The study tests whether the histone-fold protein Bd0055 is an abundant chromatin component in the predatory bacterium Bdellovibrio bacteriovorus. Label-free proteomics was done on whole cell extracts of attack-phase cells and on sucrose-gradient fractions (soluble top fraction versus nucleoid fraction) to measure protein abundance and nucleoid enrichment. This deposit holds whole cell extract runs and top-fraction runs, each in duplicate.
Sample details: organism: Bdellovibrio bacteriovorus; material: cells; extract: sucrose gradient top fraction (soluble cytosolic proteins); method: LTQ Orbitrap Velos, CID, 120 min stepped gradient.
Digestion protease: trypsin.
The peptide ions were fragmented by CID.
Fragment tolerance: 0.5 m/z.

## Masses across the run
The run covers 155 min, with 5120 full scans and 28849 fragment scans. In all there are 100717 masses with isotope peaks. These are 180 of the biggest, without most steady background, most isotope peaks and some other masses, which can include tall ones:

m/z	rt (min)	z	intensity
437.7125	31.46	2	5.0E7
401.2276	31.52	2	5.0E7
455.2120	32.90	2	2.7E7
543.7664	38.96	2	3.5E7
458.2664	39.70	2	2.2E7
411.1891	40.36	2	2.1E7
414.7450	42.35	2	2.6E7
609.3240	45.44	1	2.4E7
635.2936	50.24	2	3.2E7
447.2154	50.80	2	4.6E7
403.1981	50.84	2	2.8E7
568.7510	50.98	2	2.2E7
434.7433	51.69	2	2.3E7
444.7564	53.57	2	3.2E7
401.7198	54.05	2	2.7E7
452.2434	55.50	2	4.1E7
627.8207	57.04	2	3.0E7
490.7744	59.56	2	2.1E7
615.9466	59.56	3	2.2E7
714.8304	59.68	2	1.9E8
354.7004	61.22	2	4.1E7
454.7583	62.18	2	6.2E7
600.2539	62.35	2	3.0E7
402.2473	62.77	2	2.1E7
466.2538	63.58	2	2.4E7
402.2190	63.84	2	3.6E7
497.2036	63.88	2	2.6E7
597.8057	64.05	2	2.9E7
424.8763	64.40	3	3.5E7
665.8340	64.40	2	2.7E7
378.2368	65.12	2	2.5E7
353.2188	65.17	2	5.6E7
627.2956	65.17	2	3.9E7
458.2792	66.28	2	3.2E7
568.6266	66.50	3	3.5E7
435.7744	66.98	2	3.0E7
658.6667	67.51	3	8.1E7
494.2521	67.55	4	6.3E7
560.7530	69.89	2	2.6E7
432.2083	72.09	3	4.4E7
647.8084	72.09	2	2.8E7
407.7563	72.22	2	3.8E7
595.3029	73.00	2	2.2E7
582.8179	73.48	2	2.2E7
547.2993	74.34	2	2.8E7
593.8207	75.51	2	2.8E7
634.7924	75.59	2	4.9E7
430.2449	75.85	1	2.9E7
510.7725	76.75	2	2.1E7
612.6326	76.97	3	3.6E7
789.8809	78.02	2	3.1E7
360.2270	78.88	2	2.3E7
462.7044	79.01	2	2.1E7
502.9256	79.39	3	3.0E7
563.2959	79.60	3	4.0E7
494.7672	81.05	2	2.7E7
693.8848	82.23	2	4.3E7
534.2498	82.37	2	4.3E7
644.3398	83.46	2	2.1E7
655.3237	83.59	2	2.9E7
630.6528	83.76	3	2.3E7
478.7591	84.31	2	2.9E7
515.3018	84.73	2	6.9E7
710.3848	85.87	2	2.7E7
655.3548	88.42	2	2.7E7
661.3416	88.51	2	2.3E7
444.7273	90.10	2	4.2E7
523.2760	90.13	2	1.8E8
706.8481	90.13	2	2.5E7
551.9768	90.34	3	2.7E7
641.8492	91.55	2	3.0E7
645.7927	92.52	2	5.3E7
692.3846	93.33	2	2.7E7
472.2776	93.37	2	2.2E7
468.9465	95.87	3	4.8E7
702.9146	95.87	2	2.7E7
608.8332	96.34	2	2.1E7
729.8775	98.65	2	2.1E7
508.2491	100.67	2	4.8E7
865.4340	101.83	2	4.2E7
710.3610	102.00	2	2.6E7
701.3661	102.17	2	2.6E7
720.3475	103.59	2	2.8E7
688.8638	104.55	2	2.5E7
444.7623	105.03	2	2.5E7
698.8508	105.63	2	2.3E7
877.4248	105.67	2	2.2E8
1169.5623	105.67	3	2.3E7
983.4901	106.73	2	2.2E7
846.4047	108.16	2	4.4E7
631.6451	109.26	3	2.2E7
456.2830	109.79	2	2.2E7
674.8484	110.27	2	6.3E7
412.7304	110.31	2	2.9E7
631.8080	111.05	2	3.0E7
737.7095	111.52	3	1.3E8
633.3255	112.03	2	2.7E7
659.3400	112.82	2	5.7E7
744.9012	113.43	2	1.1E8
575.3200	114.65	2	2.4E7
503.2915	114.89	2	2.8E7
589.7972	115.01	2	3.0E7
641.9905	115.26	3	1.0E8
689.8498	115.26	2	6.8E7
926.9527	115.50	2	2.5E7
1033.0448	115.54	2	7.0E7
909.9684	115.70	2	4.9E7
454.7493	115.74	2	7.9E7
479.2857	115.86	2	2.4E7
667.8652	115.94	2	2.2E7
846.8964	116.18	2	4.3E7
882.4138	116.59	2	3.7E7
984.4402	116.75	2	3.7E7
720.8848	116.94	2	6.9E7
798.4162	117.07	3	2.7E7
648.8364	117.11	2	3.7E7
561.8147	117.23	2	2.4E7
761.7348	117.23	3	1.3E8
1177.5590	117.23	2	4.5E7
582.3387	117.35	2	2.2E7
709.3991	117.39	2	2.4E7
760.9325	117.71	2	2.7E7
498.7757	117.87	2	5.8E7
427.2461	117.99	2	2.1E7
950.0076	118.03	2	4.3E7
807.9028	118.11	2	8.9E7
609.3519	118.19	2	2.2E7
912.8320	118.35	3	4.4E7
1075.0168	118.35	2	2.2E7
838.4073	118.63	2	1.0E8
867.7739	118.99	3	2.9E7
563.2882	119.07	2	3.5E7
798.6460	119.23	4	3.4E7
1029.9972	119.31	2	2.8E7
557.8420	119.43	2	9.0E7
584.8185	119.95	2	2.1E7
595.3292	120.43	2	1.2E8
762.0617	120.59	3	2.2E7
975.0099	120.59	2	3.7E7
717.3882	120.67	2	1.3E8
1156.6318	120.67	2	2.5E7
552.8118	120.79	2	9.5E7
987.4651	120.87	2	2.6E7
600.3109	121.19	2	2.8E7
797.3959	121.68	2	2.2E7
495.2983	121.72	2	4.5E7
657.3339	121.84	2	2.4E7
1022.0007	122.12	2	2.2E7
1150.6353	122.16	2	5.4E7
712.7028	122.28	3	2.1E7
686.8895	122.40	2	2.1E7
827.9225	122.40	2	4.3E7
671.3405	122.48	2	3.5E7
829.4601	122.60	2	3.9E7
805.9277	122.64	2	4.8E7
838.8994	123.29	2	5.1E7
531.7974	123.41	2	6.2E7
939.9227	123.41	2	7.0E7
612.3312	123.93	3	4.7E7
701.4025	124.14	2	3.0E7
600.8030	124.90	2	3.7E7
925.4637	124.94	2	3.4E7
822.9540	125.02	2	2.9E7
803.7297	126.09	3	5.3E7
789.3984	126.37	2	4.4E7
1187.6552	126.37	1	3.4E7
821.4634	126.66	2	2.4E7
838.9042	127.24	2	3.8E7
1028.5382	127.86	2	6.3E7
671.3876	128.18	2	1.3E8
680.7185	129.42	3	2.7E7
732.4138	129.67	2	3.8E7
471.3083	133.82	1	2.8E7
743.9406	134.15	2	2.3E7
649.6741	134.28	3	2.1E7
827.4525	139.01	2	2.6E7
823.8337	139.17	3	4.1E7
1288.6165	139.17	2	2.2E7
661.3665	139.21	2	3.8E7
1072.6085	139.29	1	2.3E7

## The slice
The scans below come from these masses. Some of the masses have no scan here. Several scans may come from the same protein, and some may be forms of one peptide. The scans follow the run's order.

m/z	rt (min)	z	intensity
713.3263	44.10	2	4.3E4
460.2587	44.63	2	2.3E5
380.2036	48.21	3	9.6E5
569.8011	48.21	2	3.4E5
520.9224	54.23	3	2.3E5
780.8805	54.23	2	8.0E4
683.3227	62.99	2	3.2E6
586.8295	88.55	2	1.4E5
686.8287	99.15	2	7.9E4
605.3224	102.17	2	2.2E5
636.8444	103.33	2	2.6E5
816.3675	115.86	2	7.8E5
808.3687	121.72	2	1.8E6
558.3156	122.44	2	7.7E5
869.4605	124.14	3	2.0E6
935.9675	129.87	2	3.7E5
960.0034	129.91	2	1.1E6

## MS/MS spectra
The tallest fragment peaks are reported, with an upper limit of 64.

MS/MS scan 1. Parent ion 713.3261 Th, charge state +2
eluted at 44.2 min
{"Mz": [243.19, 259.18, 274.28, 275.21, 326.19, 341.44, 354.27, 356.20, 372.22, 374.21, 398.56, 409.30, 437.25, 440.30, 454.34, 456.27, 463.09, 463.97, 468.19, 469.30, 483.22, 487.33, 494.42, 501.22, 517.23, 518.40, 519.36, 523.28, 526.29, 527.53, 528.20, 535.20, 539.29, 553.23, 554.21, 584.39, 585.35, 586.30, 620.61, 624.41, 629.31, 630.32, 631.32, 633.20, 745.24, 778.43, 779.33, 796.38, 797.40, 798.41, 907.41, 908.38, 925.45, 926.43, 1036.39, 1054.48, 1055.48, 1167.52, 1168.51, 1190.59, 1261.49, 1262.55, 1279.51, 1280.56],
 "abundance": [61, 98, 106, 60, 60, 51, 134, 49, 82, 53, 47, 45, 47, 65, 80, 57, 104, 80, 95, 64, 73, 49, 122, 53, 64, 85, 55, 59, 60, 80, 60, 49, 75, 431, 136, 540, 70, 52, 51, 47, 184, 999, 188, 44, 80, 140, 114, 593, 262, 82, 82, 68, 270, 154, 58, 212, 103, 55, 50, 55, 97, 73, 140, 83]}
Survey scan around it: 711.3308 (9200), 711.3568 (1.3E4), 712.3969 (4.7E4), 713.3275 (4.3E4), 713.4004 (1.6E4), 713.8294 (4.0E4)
Assignments:
ion	m/z
y4	468.19
y5	624.41
y7	796.38
y8	925.45
y8²⁺	463.09
y9	1054.48
y10	1167.52
y10²⁺	584.39
b2	259.18
b3	372.22
b4	501.22
b5	630.32
b6	745.24
b11	1279.51
y7-H2O	778.43
y8-H2O	907.41
y9-H2O	1036.39
b3-H2O	354.27
b4-H2O	483.22
b10-H2O	1190.59
b11-H2O	1261.49
b5 isotope	631.32
y7 isotope	797.40
y8 isotope	926.43
y9 isotope	1055.48
y10 isotope	1168.51
b11 isotope	1280.56
What it could be:
1. EEIEEN(+0.98)GRSYAK - fairly confident
Source protein: Tyrosine--tRNA ligase (tyrS, Q6MNQ2)

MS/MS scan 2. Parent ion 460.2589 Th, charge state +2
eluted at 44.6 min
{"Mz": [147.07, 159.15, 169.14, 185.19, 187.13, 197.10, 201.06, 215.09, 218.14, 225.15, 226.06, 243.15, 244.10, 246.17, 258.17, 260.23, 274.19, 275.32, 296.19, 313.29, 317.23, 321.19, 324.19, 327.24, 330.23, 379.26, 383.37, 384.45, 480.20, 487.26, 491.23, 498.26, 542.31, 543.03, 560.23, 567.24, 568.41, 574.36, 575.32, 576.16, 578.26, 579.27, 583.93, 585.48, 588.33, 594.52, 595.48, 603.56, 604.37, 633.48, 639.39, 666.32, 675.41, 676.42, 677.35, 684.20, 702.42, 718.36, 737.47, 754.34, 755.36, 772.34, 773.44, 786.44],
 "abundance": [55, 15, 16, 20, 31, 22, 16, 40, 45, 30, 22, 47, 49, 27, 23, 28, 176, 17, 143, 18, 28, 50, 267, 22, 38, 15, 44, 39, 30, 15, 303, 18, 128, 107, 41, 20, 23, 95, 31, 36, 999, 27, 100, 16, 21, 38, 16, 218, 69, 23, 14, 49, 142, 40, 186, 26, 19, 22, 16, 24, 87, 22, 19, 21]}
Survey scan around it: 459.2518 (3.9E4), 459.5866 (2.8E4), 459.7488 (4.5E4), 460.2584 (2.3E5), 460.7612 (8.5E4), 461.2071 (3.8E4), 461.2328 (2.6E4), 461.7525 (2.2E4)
Assignments:
ion	m/z
y1	147.07
y2	218.14
y3	317.23
y5	491.23
y5²⁺	246.17
y6	578.26
y7	677.35
b2	243.15
y6-H2O	560.23
y8-H2O	772.34
b2-H2O	225.15
b3-H2O	324.19
b8-H2O	755.36
a2	215.09
y6 isotope	579.27
What it could be:
1. ELVSSSVAK - confident
Source protein: Cation:proton antiporter (Bd2084, Q6MLC8)

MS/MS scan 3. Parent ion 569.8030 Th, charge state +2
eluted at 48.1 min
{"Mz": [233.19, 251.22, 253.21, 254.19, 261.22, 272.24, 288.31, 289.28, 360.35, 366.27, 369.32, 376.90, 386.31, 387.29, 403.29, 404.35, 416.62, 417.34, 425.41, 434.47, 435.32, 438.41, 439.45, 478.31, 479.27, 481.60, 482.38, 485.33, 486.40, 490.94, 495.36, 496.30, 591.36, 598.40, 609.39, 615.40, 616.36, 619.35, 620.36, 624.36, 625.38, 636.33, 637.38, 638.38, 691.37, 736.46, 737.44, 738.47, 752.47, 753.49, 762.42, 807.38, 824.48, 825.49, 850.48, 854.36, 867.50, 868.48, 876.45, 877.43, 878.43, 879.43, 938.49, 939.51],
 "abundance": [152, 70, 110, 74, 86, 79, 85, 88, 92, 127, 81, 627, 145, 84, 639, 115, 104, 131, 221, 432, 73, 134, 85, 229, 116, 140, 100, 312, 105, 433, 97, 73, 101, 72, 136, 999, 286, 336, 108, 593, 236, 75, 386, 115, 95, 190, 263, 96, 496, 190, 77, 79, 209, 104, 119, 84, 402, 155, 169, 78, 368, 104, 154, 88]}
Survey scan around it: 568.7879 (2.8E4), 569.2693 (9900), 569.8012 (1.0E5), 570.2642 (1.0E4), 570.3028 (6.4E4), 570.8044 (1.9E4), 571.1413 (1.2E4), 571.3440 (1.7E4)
Assignments:
ion	m/z
y2	289.28
y3	403.29
y5	615.40
y6	752.47
y6²⁺	376.90
y7	867.50
y7²⁺	434.47
y8²⁺	490.94
b3	272.24
b6	637.38
b7	736.46
b8	850.48
y4-NH3	485.33
y5-NH3	598.40
b4-H2O	369.32
b6-H2O	619.35
a6	609.39
y3 isotope	404.35
y4-NH3 isotope	486.40
y5 isotope	616.36
b6-H2O isotope	620.36
b6 isotope	638.38
y6 isotope	753.49
y7 isotope	868.48
What it could be:
1. ASIDHLVNNR - confident
Source protein: NADH dehydrogenase I chain M (nuoM, Q6MGN7)

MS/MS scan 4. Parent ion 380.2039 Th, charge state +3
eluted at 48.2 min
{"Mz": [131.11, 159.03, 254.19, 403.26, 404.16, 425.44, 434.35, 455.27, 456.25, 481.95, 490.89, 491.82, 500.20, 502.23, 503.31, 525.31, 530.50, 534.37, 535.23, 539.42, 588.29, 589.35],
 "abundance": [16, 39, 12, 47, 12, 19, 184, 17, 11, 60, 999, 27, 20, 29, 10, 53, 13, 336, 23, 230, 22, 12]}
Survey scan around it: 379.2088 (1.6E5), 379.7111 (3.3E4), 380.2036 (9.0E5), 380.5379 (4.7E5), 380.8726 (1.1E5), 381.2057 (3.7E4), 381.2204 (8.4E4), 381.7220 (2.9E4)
The same neutral mass as scan 3, in a different charge state and at about the same time. Shared peaks include scan 3's y3, y7²⁺ and y8²⁺.
Assignments:
ion	m/z
y3	403.26
y4	502.23
y7²⁺	434.35
y8²⁺	490.89
y9²⁺	534.37
b2	159.03
y8-H2O²⁺	481.95
y9-H2O²⁺	525.31
y3 isotope	404.16
y4 isotope	503.31
What it could be:
1. ASIDHLVNNR - confident
Source protein: NADH dehydrogenase I chain M (nuoM, Q6MGN7)

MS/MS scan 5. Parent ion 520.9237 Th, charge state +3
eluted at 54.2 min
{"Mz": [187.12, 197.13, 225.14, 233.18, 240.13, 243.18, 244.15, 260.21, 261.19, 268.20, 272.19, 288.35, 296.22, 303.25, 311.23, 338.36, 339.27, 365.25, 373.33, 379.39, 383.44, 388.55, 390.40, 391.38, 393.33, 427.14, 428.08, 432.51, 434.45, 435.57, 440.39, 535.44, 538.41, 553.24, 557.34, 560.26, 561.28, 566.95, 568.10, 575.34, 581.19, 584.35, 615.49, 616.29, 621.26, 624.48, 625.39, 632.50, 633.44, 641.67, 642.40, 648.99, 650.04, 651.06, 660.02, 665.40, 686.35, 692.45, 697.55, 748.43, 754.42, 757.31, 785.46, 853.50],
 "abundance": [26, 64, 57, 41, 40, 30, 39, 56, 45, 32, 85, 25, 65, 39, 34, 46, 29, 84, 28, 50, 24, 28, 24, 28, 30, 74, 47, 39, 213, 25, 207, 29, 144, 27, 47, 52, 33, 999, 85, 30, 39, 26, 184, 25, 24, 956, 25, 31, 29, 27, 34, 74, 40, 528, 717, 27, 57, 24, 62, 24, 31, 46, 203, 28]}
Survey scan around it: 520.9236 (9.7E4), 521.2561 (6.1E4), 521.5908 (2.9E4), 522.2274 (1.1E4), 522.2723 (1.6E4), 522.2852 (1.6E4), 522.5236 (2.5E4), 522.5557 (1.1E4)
Assignments:
ion	m/z
y2	303.25
y4	560.26
y9²⁺	538.41
y10²⁺	566.95
y11²⁺	624.48
y12²⁺	660.02
y12³⁺	440.39
b2	243.18
b8	785.46
y11-H2O²⁺	615.49
y12-H2O²⁺	651.06
y12-H2O³⁺ or b9-H2O²⁺	434.45
What it could be:
1. ELADGLEGTDQERK - confident
Source protein: JmjC domain-containing protein (yxbC, Q6MH74)

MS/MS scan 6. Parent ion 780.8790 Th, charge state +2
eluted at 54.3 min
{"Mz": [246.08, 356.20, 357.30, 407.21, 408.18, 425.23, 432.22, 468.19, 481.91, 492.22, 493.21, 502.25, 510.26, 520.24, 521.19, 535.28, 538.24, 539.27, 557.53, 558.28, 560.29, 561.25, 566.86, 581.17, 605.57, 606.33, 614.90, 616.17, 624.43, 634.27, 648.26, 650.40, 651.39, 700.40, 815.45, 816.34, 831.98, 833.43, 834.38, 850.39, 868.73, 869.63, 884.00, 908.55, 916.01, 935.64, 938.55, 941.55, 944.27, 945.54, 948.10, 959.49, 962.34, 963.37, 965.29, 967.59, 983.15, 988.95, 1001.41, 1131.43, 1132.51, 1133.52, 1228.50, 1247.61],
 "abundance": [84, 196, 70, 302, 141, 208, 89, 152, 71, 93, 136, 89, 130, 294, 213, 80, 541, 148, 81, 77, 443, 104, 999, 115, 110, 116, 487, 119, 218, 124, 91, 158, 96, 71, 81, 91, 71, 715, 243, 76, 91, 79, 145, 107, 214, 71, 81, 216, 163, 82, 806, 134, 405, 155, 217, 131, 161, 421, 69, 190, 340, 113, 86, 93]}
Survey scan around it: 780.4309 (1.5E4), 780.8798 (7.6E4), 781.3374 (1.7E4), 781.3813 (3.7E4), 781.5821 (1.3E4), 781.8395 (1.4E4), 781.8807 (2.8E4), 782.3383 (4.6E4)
The same neutral mass as scan 5, at another charge and at about the same time. Recurring here: scan 5's y4, y9²⁺, y10²⁺ and y11²⁺.
Assignments:
ion	m/z
y3	432.22
y4	560.29
y7	833.43
y8	962.34
y8²⁺	481.91
y9²⁺	538.24
y10	1132.51
y10²⁺	566.86
y11	1247.61
y11²⁺	624.43
b10	1001.41
y7-H2O	815.45
y7-NH3	816.34
b5-H2O	468.19
b6-H2O	581.17
a7	700.40
y4 isotope	561.25
y7 isotope	834.38
y8 isotope	963.37
y10 isotope	1133.52
What it could be:
1. ELADGLEGTDQERK - confident
Source protein: JmjC domain-containing protein (yxbC, Q6MH74)

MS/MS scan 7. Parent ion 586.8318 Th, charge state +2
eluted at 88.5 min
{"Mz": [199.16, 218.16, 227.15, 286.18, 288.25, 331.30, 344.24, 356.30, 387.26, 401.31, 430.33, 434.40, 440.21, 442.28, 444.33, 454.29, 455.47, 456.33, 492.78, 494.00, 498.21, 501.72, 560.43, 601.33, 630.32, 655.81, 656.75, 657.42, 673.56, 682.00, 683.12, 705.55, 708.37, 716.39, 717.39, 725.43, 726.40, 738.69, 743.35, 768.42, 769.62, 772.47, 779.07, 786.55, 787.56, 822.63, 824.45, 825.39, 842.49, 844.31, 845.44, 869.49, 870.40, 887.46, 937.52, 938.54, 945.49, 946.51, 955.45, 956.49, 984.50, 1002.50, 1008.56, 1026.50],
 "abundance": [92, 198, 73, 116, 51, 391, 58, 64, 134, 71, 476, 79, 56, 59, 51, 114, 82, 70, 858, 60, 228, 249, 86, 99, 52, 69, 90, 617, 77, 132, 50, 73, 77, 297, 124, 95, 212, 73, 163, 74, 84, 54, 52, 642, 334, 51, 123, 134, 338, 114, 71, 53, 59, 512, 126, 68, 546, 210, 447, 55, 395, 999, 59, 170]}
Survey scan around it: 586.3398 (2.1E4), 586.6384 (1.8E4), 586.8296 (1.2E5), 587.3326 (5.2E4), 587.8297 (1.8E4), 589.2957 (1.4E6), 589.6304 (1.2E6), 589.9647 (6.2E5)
Assignments:
ion	m/z
y2	218.16
y3	331.30
y4	430.33
y6	657.42
y7	786.55
y8	887.46
y8²⁺	444.33
y9	1002.50
y9²⁺	501.72
b3	286.18
b4	387.26
b6	630.32
b7	743.35
b8	842.49
b9	955.45
b10	1026.50
y7-H2O	768.42
y8-H2O	869.49
y8-NH3	870.40
b5-H2O	498.21
b7-H2O	725.43
b7-NH3	726.40
b8-H2O	824.45
b8-NH3	825.39
b9-H2O	937.52
b10-H2O	1008.56
y7 isotope	787.56
b9 isotope	956.49
What it could be:
1. GLDTENIVIAK - confident
Source protein: Thioesterase putative domain-containing protein (B9G79_07535, A0A1Z3N7H1)

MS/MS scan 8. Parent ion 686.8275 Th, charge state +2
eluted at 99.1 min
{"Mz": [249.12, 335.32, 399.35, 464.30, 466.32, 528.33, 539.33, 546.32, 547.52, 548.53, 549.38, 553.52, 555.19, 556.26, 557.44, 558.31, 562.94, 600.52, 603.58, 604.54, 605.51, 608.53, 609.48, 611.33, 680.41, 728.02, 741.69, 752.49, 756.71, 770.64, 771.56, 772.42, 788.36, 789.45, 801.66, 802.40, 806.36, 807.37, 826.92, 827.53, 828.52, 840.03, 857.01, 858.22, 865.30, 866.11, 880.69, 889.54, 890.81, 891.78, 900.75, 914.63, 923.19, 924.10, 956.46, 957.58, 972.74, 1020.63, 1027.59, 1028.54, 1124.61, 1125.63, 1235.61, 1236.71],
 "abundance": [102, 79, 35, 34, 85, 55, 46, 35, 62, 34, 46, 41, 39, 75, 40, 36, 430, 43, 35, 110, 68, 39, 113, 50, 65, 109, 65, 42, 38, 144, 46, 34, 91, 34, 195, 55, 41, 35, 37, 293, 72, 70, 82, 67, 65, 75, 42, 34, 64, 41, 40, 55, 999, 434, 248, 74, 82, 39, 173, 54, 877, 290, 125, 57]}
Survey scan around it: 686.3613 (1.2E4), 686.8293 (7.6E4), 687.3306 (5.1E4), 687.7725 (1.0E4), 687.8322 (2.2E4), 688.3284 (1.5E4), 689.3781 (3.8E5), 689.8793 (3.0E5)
Assignments:
ion	m/z
y3	335.32
y4	466.32
y6	680.41
y7	827.53
y8	956.46
y9	1027.59
y10	1124.61
y10²⁺	562.94
b2	249.12
b5	546.32
b7	806.36
y5-H2O	549.38
y11-H2O²⁺	604.54
b4-H2O	399.35
b5-H2O	528.33
b7-H2O	788.36
b8-H2O	889.54
b9-H2O	1020.63
b7-H2O isotope	789.45
y7 isotope	828.52
y8 isotope	957.58
y9 isotope	1028.54
y10 isotope	1125.63
What it could be:
1. M(+15.99)TPAEFITMTSK - confident
Source protein: Tyrosine--tRNA ligase (tyrS, Q6MNQ2)

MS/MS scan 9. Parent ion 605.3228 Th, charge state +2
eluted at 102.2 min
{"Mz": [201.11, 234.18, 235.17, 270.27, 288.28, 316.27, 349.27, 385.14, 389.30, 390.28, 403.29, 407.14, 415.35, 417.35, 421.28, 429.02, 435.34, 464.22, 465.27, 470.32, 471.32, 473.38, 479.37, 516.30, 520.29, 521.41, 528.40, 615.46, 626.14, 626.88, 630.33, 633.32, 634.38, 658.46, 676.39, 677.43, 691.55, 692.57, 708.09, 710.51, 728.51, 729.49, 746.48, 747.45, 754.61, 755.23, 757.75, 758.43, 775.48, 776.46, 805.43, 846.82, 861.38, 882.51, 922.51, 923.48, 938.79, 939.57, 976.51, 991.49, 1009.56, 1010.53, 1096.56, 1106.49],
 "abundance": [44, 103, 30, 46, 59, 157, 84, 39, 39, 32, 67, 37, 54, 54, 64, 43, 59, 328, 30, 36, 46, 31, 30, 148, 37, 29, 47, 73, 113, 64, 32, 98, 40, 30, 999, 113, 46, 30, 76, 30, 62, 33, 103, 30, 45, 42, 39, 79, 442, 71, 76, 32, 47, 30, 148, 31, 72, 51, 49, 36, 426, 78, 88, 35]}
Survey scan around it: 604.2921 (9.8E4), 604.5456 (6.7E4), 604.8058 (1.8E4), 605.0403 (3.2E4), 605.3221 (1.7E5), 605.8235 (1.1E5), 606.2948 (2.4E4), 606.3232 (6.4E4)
Assignments:
ion	m/z
y2	234.18
y3	349.27
y4	464.22
y6	676.39
y7	775.48
y8	922.51
y9	1009.56
y10	1096.56
b2	201.11
b3	288.28
b4	435.34
b6	633.32
b7	746.48
b9	976.51
y6-H2O	658.46
y7-NH3	758.43
y9-H2O	991.49
b3-H2O	270.27
b4-H2O	417.35
b5-H2O	516.30
b6-H2O	615.46
b7-H2O	728.51
y4 isotope	465.27
b6 isotope	634.38
y6 isotope	677.43
b7-H2O isotope	729.49
b7 isotope	747.45
y7 isotope	776.46
y8 isotope	923.48
y9 isotope	1010.53
What it could be:
1. LSSFVVLDDSK - confident
Source protein: Cation:proton antiporter (Bd2084, Q6MLC8)

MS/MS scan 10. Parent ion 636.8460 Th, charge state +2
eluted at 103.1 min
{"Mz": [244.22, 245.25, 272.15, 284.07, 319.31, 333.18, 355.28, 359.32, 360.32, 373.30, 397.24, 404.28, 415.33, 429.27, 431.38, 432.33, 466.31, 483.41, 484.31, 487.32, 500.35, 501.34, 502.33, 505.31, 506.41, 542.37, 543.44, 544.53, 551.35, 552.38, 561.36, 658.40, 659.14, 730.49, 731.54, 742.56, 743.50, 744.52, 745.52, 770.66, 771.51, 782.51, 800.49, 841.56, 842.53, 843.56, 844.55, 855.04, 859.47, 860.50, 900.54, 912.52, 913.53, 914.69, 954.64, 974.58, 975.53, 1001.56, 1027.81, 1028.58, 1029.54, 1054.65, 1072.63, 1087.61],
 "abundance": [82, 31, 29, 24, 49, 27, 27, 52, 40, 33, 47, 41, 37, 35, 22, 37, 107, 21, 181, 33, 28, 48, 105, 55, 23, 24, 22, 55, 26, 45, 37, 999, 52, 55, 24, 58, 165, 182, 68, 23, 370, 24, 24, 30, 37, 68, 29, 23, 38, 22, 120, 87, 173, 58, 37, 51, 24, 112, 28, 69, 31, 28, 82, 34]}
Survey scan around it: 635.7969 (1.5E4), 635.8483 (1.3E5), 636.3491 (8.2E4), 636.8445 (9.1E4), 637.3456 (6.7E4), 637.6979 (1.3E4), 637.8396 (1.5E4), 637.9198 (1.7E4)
Assignments:
ion	m/z
y3	319.31
y4	432.33
y5	561.36
y6	658.40
y7	771.51
y8	900.54
y9	1001.56
y9²⁺	501.34
y10	1072.63
b3	272.15
b4	373.30
b5	502.33
b8	841.56
b9	954.64
y4-NH3	415.33
y10-H2O	1054.65
b4-H2O	355.28
b5-H2O	484.31
a3	244.22
What it could be:
1. SLATELPEISGR - confident
Source protein: JmjC domain-containing protein (yxbC, Q6MH74)

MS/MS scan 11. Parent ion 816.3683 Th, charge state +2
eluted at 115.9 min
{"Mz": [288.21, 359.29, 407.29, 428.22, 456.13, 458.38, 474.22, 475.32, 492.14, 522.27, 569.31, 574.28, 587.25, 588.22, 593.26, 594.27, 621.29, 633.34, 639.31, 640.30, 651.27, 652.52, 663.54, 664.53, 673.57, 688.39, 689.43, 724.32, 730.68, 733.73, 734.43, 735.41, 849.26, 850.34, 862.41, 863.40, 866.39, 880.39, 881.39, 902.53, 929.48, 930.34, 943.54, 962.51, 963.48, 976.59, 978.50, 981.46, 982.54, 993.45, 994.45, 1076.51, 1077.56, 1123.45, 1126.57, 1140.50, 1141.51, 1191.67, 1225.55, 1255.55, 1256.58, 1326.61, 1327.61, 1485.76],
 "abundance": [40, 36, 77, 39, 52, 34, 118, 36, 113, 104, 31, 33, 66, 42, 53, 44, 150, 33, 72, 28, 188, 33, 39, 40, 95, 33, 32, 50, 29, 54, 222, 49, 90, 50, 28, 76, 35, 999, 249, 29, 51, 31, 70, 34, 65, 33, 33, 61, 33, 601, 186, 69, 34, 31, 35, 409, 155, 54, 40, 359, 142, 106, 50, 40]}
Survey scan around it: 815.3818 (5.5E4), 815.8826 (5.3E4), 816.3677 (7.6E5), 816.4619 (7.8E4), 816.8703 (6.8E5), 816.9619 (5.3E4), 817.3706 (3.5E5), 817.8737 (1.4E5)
Assignments:
ion	m/z
y3	407.29
y4	522.27
y5	651.27
y7	880.39
y8	993.45
y9	1140.50
y10	1255.55
y11	1326.61
b5	492.14
b6	639.31
b8	866.39
b9	981.46
b11	1225.55
b13	1485.76
y5-H2O	633.34
y7-H2O	862.41
y7-NH3	863.40
y9-NH3	1123.45
b3-H2O	288.21
b4-H2O	359.29
b5-H2O	474.22
b6-H2O	621.29
b8-NH3	849.26
b9-H2O	963.48
b5-H2O isotope	475.32
b6 isotope	640.30
b8-NH3 isotope	850.34
y7 isotope	881.39
b9 isotope	982.54
y8 isotope	994.45
y9 isotope	1141.51
y10 isotope	1256.58
y11 isotope	1327.61
What it could be:
1. FGTADFINDEDM(+15.99)LK - confident
Source protein: Tyrosine--tRNA ligase (tyrS, Q6MNQ2)

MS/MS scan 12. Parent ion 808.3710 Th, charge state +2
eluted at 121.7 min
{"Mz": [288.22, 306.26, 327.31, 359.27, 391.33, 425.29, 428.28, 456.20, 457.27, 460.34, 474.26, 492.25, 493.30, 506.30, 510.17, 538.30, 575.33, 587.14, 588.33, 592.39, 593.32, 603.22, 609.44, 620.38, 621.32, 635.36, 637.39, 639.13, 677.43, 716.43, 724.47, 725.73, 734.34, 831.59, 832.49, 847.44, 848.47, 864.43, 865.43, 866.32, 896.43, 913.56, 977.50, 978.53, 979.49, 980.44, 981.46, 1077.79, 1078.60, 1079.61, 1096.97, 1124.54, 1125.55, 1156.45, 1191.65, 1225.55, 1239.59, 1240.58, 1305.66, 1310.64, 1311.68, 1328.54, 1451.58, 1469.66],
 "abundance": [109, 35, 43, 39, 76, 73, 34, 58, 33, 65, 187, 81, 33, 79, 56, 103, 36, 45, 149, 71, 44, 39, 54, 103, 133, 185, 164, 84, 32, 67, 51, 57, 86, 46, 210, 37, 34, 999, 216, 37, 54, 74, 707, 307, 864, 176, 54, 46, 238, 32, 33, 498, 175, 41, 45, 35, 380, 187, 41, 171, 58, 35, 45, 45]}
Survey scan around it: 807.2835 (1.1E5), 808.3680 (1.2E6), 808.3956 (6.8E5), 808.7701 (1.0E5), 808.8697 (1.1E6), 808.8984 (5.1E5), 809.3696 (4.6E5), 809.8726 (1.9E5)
Relative to scan 11, this peptide measures about 15.99 Da lighter. Recurring here: that scan's b5, b6, b9 and b11. Shifted by that mass: that scan's b13 to 1469.66, y3 to 391.33, y4 to 506.30, y5 to 635.36, y7 to 864.43.
Assignments:
ion	m/z
y3	391.33
y4	506.30
y5	635.36
y7	864.43
y8	977.50
y9	1124.54
y10	1239.59
y10²⁺	620.38
y11	1310.64
b3	306.26
b5	492.25
b6	639.13
b9	981.46
b11	1225.55
b13	1469.66
y7-NH3	847.44
b3-H2O	288.22
b4-H2O	359.27
b5-H2O	474.26
b6-H2O	621.32
b7-H2O	734.34
a7	724.47
a12	1328.54
b5 isotope	493.30
y7 isotope	865.43
y8 isotope	978.53
y9 isotope	1125.55
y10 isotope	1240.58
y11 isotope	1311.68
What it could be:
1. FGTADFINDEDMLK - confident
Source protein: Tyrosine--tRNA ligase (tyrS, Q6MNQ2)

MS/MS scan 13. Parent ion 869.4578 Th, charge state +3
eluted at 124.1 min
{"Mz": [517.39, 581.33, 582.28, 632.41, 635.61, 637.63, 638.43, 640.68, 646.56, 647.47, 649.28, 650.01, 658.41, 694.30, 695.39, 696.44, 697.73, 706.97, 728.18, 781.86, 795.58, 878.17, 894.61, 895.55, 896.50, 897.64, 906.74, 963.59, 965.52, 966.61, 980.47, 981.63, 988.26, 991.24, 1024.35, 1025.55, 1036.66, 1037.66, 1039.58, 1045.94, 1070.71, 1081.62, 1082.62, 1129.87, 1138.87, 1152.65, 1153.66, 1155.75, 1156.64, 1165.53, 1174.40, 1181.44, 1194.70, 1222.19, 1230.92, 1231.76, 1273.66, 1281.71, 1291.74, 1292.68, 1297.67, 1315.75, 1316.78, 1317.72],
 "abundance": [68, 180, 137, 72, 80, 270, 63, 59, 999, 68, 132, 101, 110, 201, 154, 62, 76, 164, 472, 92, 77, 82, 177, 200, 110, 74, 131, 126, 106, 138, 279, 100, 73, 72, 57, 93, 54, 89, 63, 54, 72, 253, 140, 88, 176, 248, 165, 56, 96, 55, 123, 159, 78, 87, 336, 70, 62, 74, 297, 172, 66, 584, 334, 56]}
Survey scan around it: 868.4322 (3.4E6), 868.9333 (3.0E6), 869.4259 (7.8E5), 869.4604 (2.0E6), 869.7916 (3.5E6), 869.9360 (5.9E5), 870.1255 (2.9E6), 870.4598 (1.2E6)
Assignments:
ion	m/z
y5	517.39
y6	632.41
y7	795.58
y9	980.47
y10	1081.62
y11	1194.70
y12	1291.74
y12²⁺	646.56
y13²⁺	728.18
y17²⁺	991.24
y21²⁺	1181.44
b10	1039.58
b11	1152.65
b12	1315.75
b12²⁺	658.41
b13²⁺	706.97
b16²⁺	878.17
b17²⁺	906.74
b18²⁺	988.26
b21²⁺	1138.87
b22²⁺	1174.40
b23²⁺	1230.92
b12-H2O	1297.67
b19-H2O²⁺	1036.66
y9 isotope	981.63
y10 isotope	1082.62
b11 isotope	1153.66
y12 isotope	1292.68
b12 isotope	1316.78
What it could be:
1. SGTPIGIHEFIYPLTQGYDSVALK - fairly confident
Source protein: Tyrosine--tRNA ligase (tyrS, Q6MNQ2)

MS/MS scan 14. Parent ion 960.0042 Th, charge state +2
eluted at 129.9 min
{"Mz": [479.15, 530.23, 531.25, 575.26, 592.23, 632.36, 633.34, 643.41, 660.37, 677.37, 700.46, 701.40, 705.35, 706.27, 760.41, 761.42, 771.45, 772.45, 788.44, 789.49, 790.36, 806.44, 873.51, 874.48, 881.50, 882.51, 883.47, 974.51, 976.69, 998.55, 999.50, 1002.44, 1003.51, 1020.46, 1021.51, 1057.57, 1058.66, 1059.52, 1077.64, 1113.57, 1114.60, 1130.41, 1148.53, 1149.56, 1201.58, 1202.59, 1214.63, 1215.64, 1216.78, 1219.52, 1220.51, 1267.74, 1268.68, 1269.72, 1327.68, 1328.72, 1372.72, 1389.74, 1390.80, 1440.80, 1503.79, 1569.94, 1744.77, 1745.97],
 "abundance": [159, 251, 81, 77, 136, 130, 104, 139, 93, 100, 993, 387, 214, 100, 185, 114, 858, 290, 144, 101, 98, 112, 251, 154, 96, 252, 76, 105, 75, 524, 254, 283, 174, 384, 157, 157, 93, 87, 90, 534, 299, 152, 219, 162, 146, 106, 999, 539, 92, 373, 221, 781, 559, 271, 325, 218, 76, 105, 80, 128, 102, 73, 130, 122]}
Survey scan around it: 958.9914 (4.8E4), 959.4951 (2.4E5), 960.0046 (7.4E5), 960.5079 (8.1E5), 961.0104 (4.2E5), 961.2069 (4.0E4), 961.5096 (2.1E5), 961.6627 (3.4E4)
Assignments:
ion	m/z
y4	530.23
y5	643.41
y6	700.46
y7	771.45
y10	998.55
y11	1113.57
y12	1214.63
y13	1327.68
y14	1440.80
y15	1569.94
b3	479.15
b4	592.23
b5	705.35
b6	806.44
b8	1020.46
b9	1077.64
b10	1148.53
b11	1219.52
b13	1389.74
b14	1503.79
b16	1744.77
y9-H2O	881.50
b4-NH3	575.26
b6-H2O	788.44
b8-H2O	1002.44
b11-H2O	1201.58
b13-NH3	1372.72
a5	677.37
y4 isotope	531.25
y6 isotope	701.40
b5 isotope	706.27
y7 isotope	772.45
y10 isotope	999.50
b8-H2O isotope	1003.51
b8 isotope	1021.51
y11 isotope	1114.60
b10 isotope	1149.56
b11-H2O isotope	1202.59
y12 isotope	1215.64
b11 isotope	1220.51
y13 isotope	1328.72
b13 isotope	1390.80
b16 isotope	1745.97
What it could be:
1. WYELLTDVGAAGLNQLR - confident
Source protein: Tyrosine--tRNA ligase (tyrS, Q6MNQ2)

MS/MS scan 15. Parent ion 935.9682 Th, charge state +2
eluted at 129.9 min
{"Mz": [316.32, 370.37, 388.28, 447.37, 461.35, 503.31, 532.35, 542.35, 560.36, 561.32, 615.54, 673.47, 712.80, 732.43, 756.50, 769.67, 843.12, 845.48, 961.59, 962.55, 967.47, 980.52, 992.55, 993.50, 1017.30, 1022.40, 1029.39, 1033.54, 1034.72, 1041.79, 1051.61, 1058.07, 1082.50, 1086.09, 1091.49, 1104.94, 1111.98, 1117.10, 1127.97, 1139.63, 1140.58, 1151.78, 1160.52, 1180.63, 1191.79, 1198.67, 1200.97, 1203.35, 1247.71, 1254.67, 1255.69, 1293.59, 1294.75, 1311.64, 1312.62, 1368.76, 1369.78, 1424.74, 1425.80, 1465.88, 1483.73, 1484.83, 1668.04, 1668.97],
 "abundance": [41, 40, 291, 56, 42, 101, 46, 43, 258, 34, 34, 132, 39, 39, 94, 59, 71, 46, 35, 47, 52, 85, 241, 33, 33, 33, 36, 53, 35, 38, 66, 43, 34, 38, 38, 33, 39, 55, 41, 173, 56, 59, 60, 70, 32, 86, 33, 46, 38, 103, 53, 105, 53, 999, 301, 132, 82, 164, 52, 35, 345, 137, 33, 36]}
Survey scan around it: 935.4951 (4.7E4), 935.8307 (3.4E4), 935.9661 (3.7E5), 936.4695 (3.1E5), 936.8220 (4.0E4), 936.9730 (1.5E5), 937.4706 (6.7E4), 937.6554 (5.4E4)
Assignments:
ion	m/z
y4	388.28
y5	503.31
y7	673.47
y10	992.55
y11	1139.63
y12	1254.67
y13	1311.64
y14	1424.74
y15²⁺	769.67
y16²⁺	843.12
b4	447.37
b7	732.43
b9	980.52
b10	1051.61
b11	1198.67
b13	1368.76
b14	1483.73
y4-H2O	370.37
b3-H2O	316.32
b9-H2O	962.55
b10-H2O	1033.54
b11-H2O	1180.63
b14-H2O	1465.88
a5	532.35
y6 or b5	560.36
y13-H2O or b12-H2O	1293.59
y10 isotope	993.50
b10-H2O isotope	1034.72
y11 isotope	1140.58
y12 isotope	1255.69
y13 isotope	1312.62
b13 isotope	1369.78
y14 isotope	1425.80
b14 isotope	1484.83
What it could be:
1. VSFLIGDFTAM(+15.99)IGDPSGK - confident
Source protein: Tyrosine--tRNA ligase (tyrS, Q6MNQ2)

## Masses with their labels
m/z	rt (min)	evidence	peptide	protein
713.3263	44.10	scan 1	EEIEEN(+0.98)GRSYAK	tyrS
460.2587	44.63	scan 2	ELVSSSVAK	Cation:proton antiporter (Q6MLC8)
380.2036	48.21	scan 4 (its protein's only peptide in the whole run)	ASIDHLVNNR	nuoM (rests on one peptide)
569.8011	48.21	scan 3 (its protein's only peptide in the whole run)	ASIDHLVNNR	nuoM (rests on one peptide)
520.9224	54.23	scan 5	ELADGLEGTDQERK	yxbC
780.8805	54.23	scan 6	ELADGLEGTDQERK	yxbC
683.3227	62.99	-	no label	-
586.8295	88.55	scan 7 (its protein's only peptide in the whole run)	GLDTENIVIAK	Thioesterase putative domain-containing protein (A0A1Z3N7H1) (rests on one peptide)
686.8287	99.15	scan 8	M(+15.99)TPAEFITMTSK	tyrS
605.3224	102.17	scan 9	LSSFVVLDDSK	Cation:proton antiporter (Q6MLC8)
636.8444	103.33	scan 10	SLATELPEISGR	yxbC
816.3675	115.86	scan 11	FGTADFINDEDM(+15.99)LK	tyrS
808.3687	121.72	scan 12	FGTADFINDEDMLK	tyrS
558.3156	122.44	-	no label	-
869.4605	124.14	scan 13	SGTPIGIHEFIYPLTQGYDSVALK	tyrS
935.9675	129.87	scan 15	VSFLIGDFTAM(+15.99)IGDPSGK	tyrS
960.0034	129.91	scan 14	WYELLTDVGAAGLNQLR	tyrS

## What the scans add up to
- Scans 1, 8, 11, 12, 13, 14 and 15: 6 peptides of Tyrosine--tRNA ligase (tyrS, Q6MNQ2). These scans cover residues 13-26, 72-89, 99-110, 133-144, 162-185 and 263-279 of its 405 residues.
- Scans 2 and 9: 2 peptides of Cation:proton antiporter (Bd2084, Q6MLC8). These scans cover residues 570-578 and 679-689 of its 746 residues.
- Scans 5, 6 and 10: 2 peptides of JmjC domain-containing protein (yxbC, Q6MH74). These scans cover residues 262-275 and 288-299 of its 308 residues.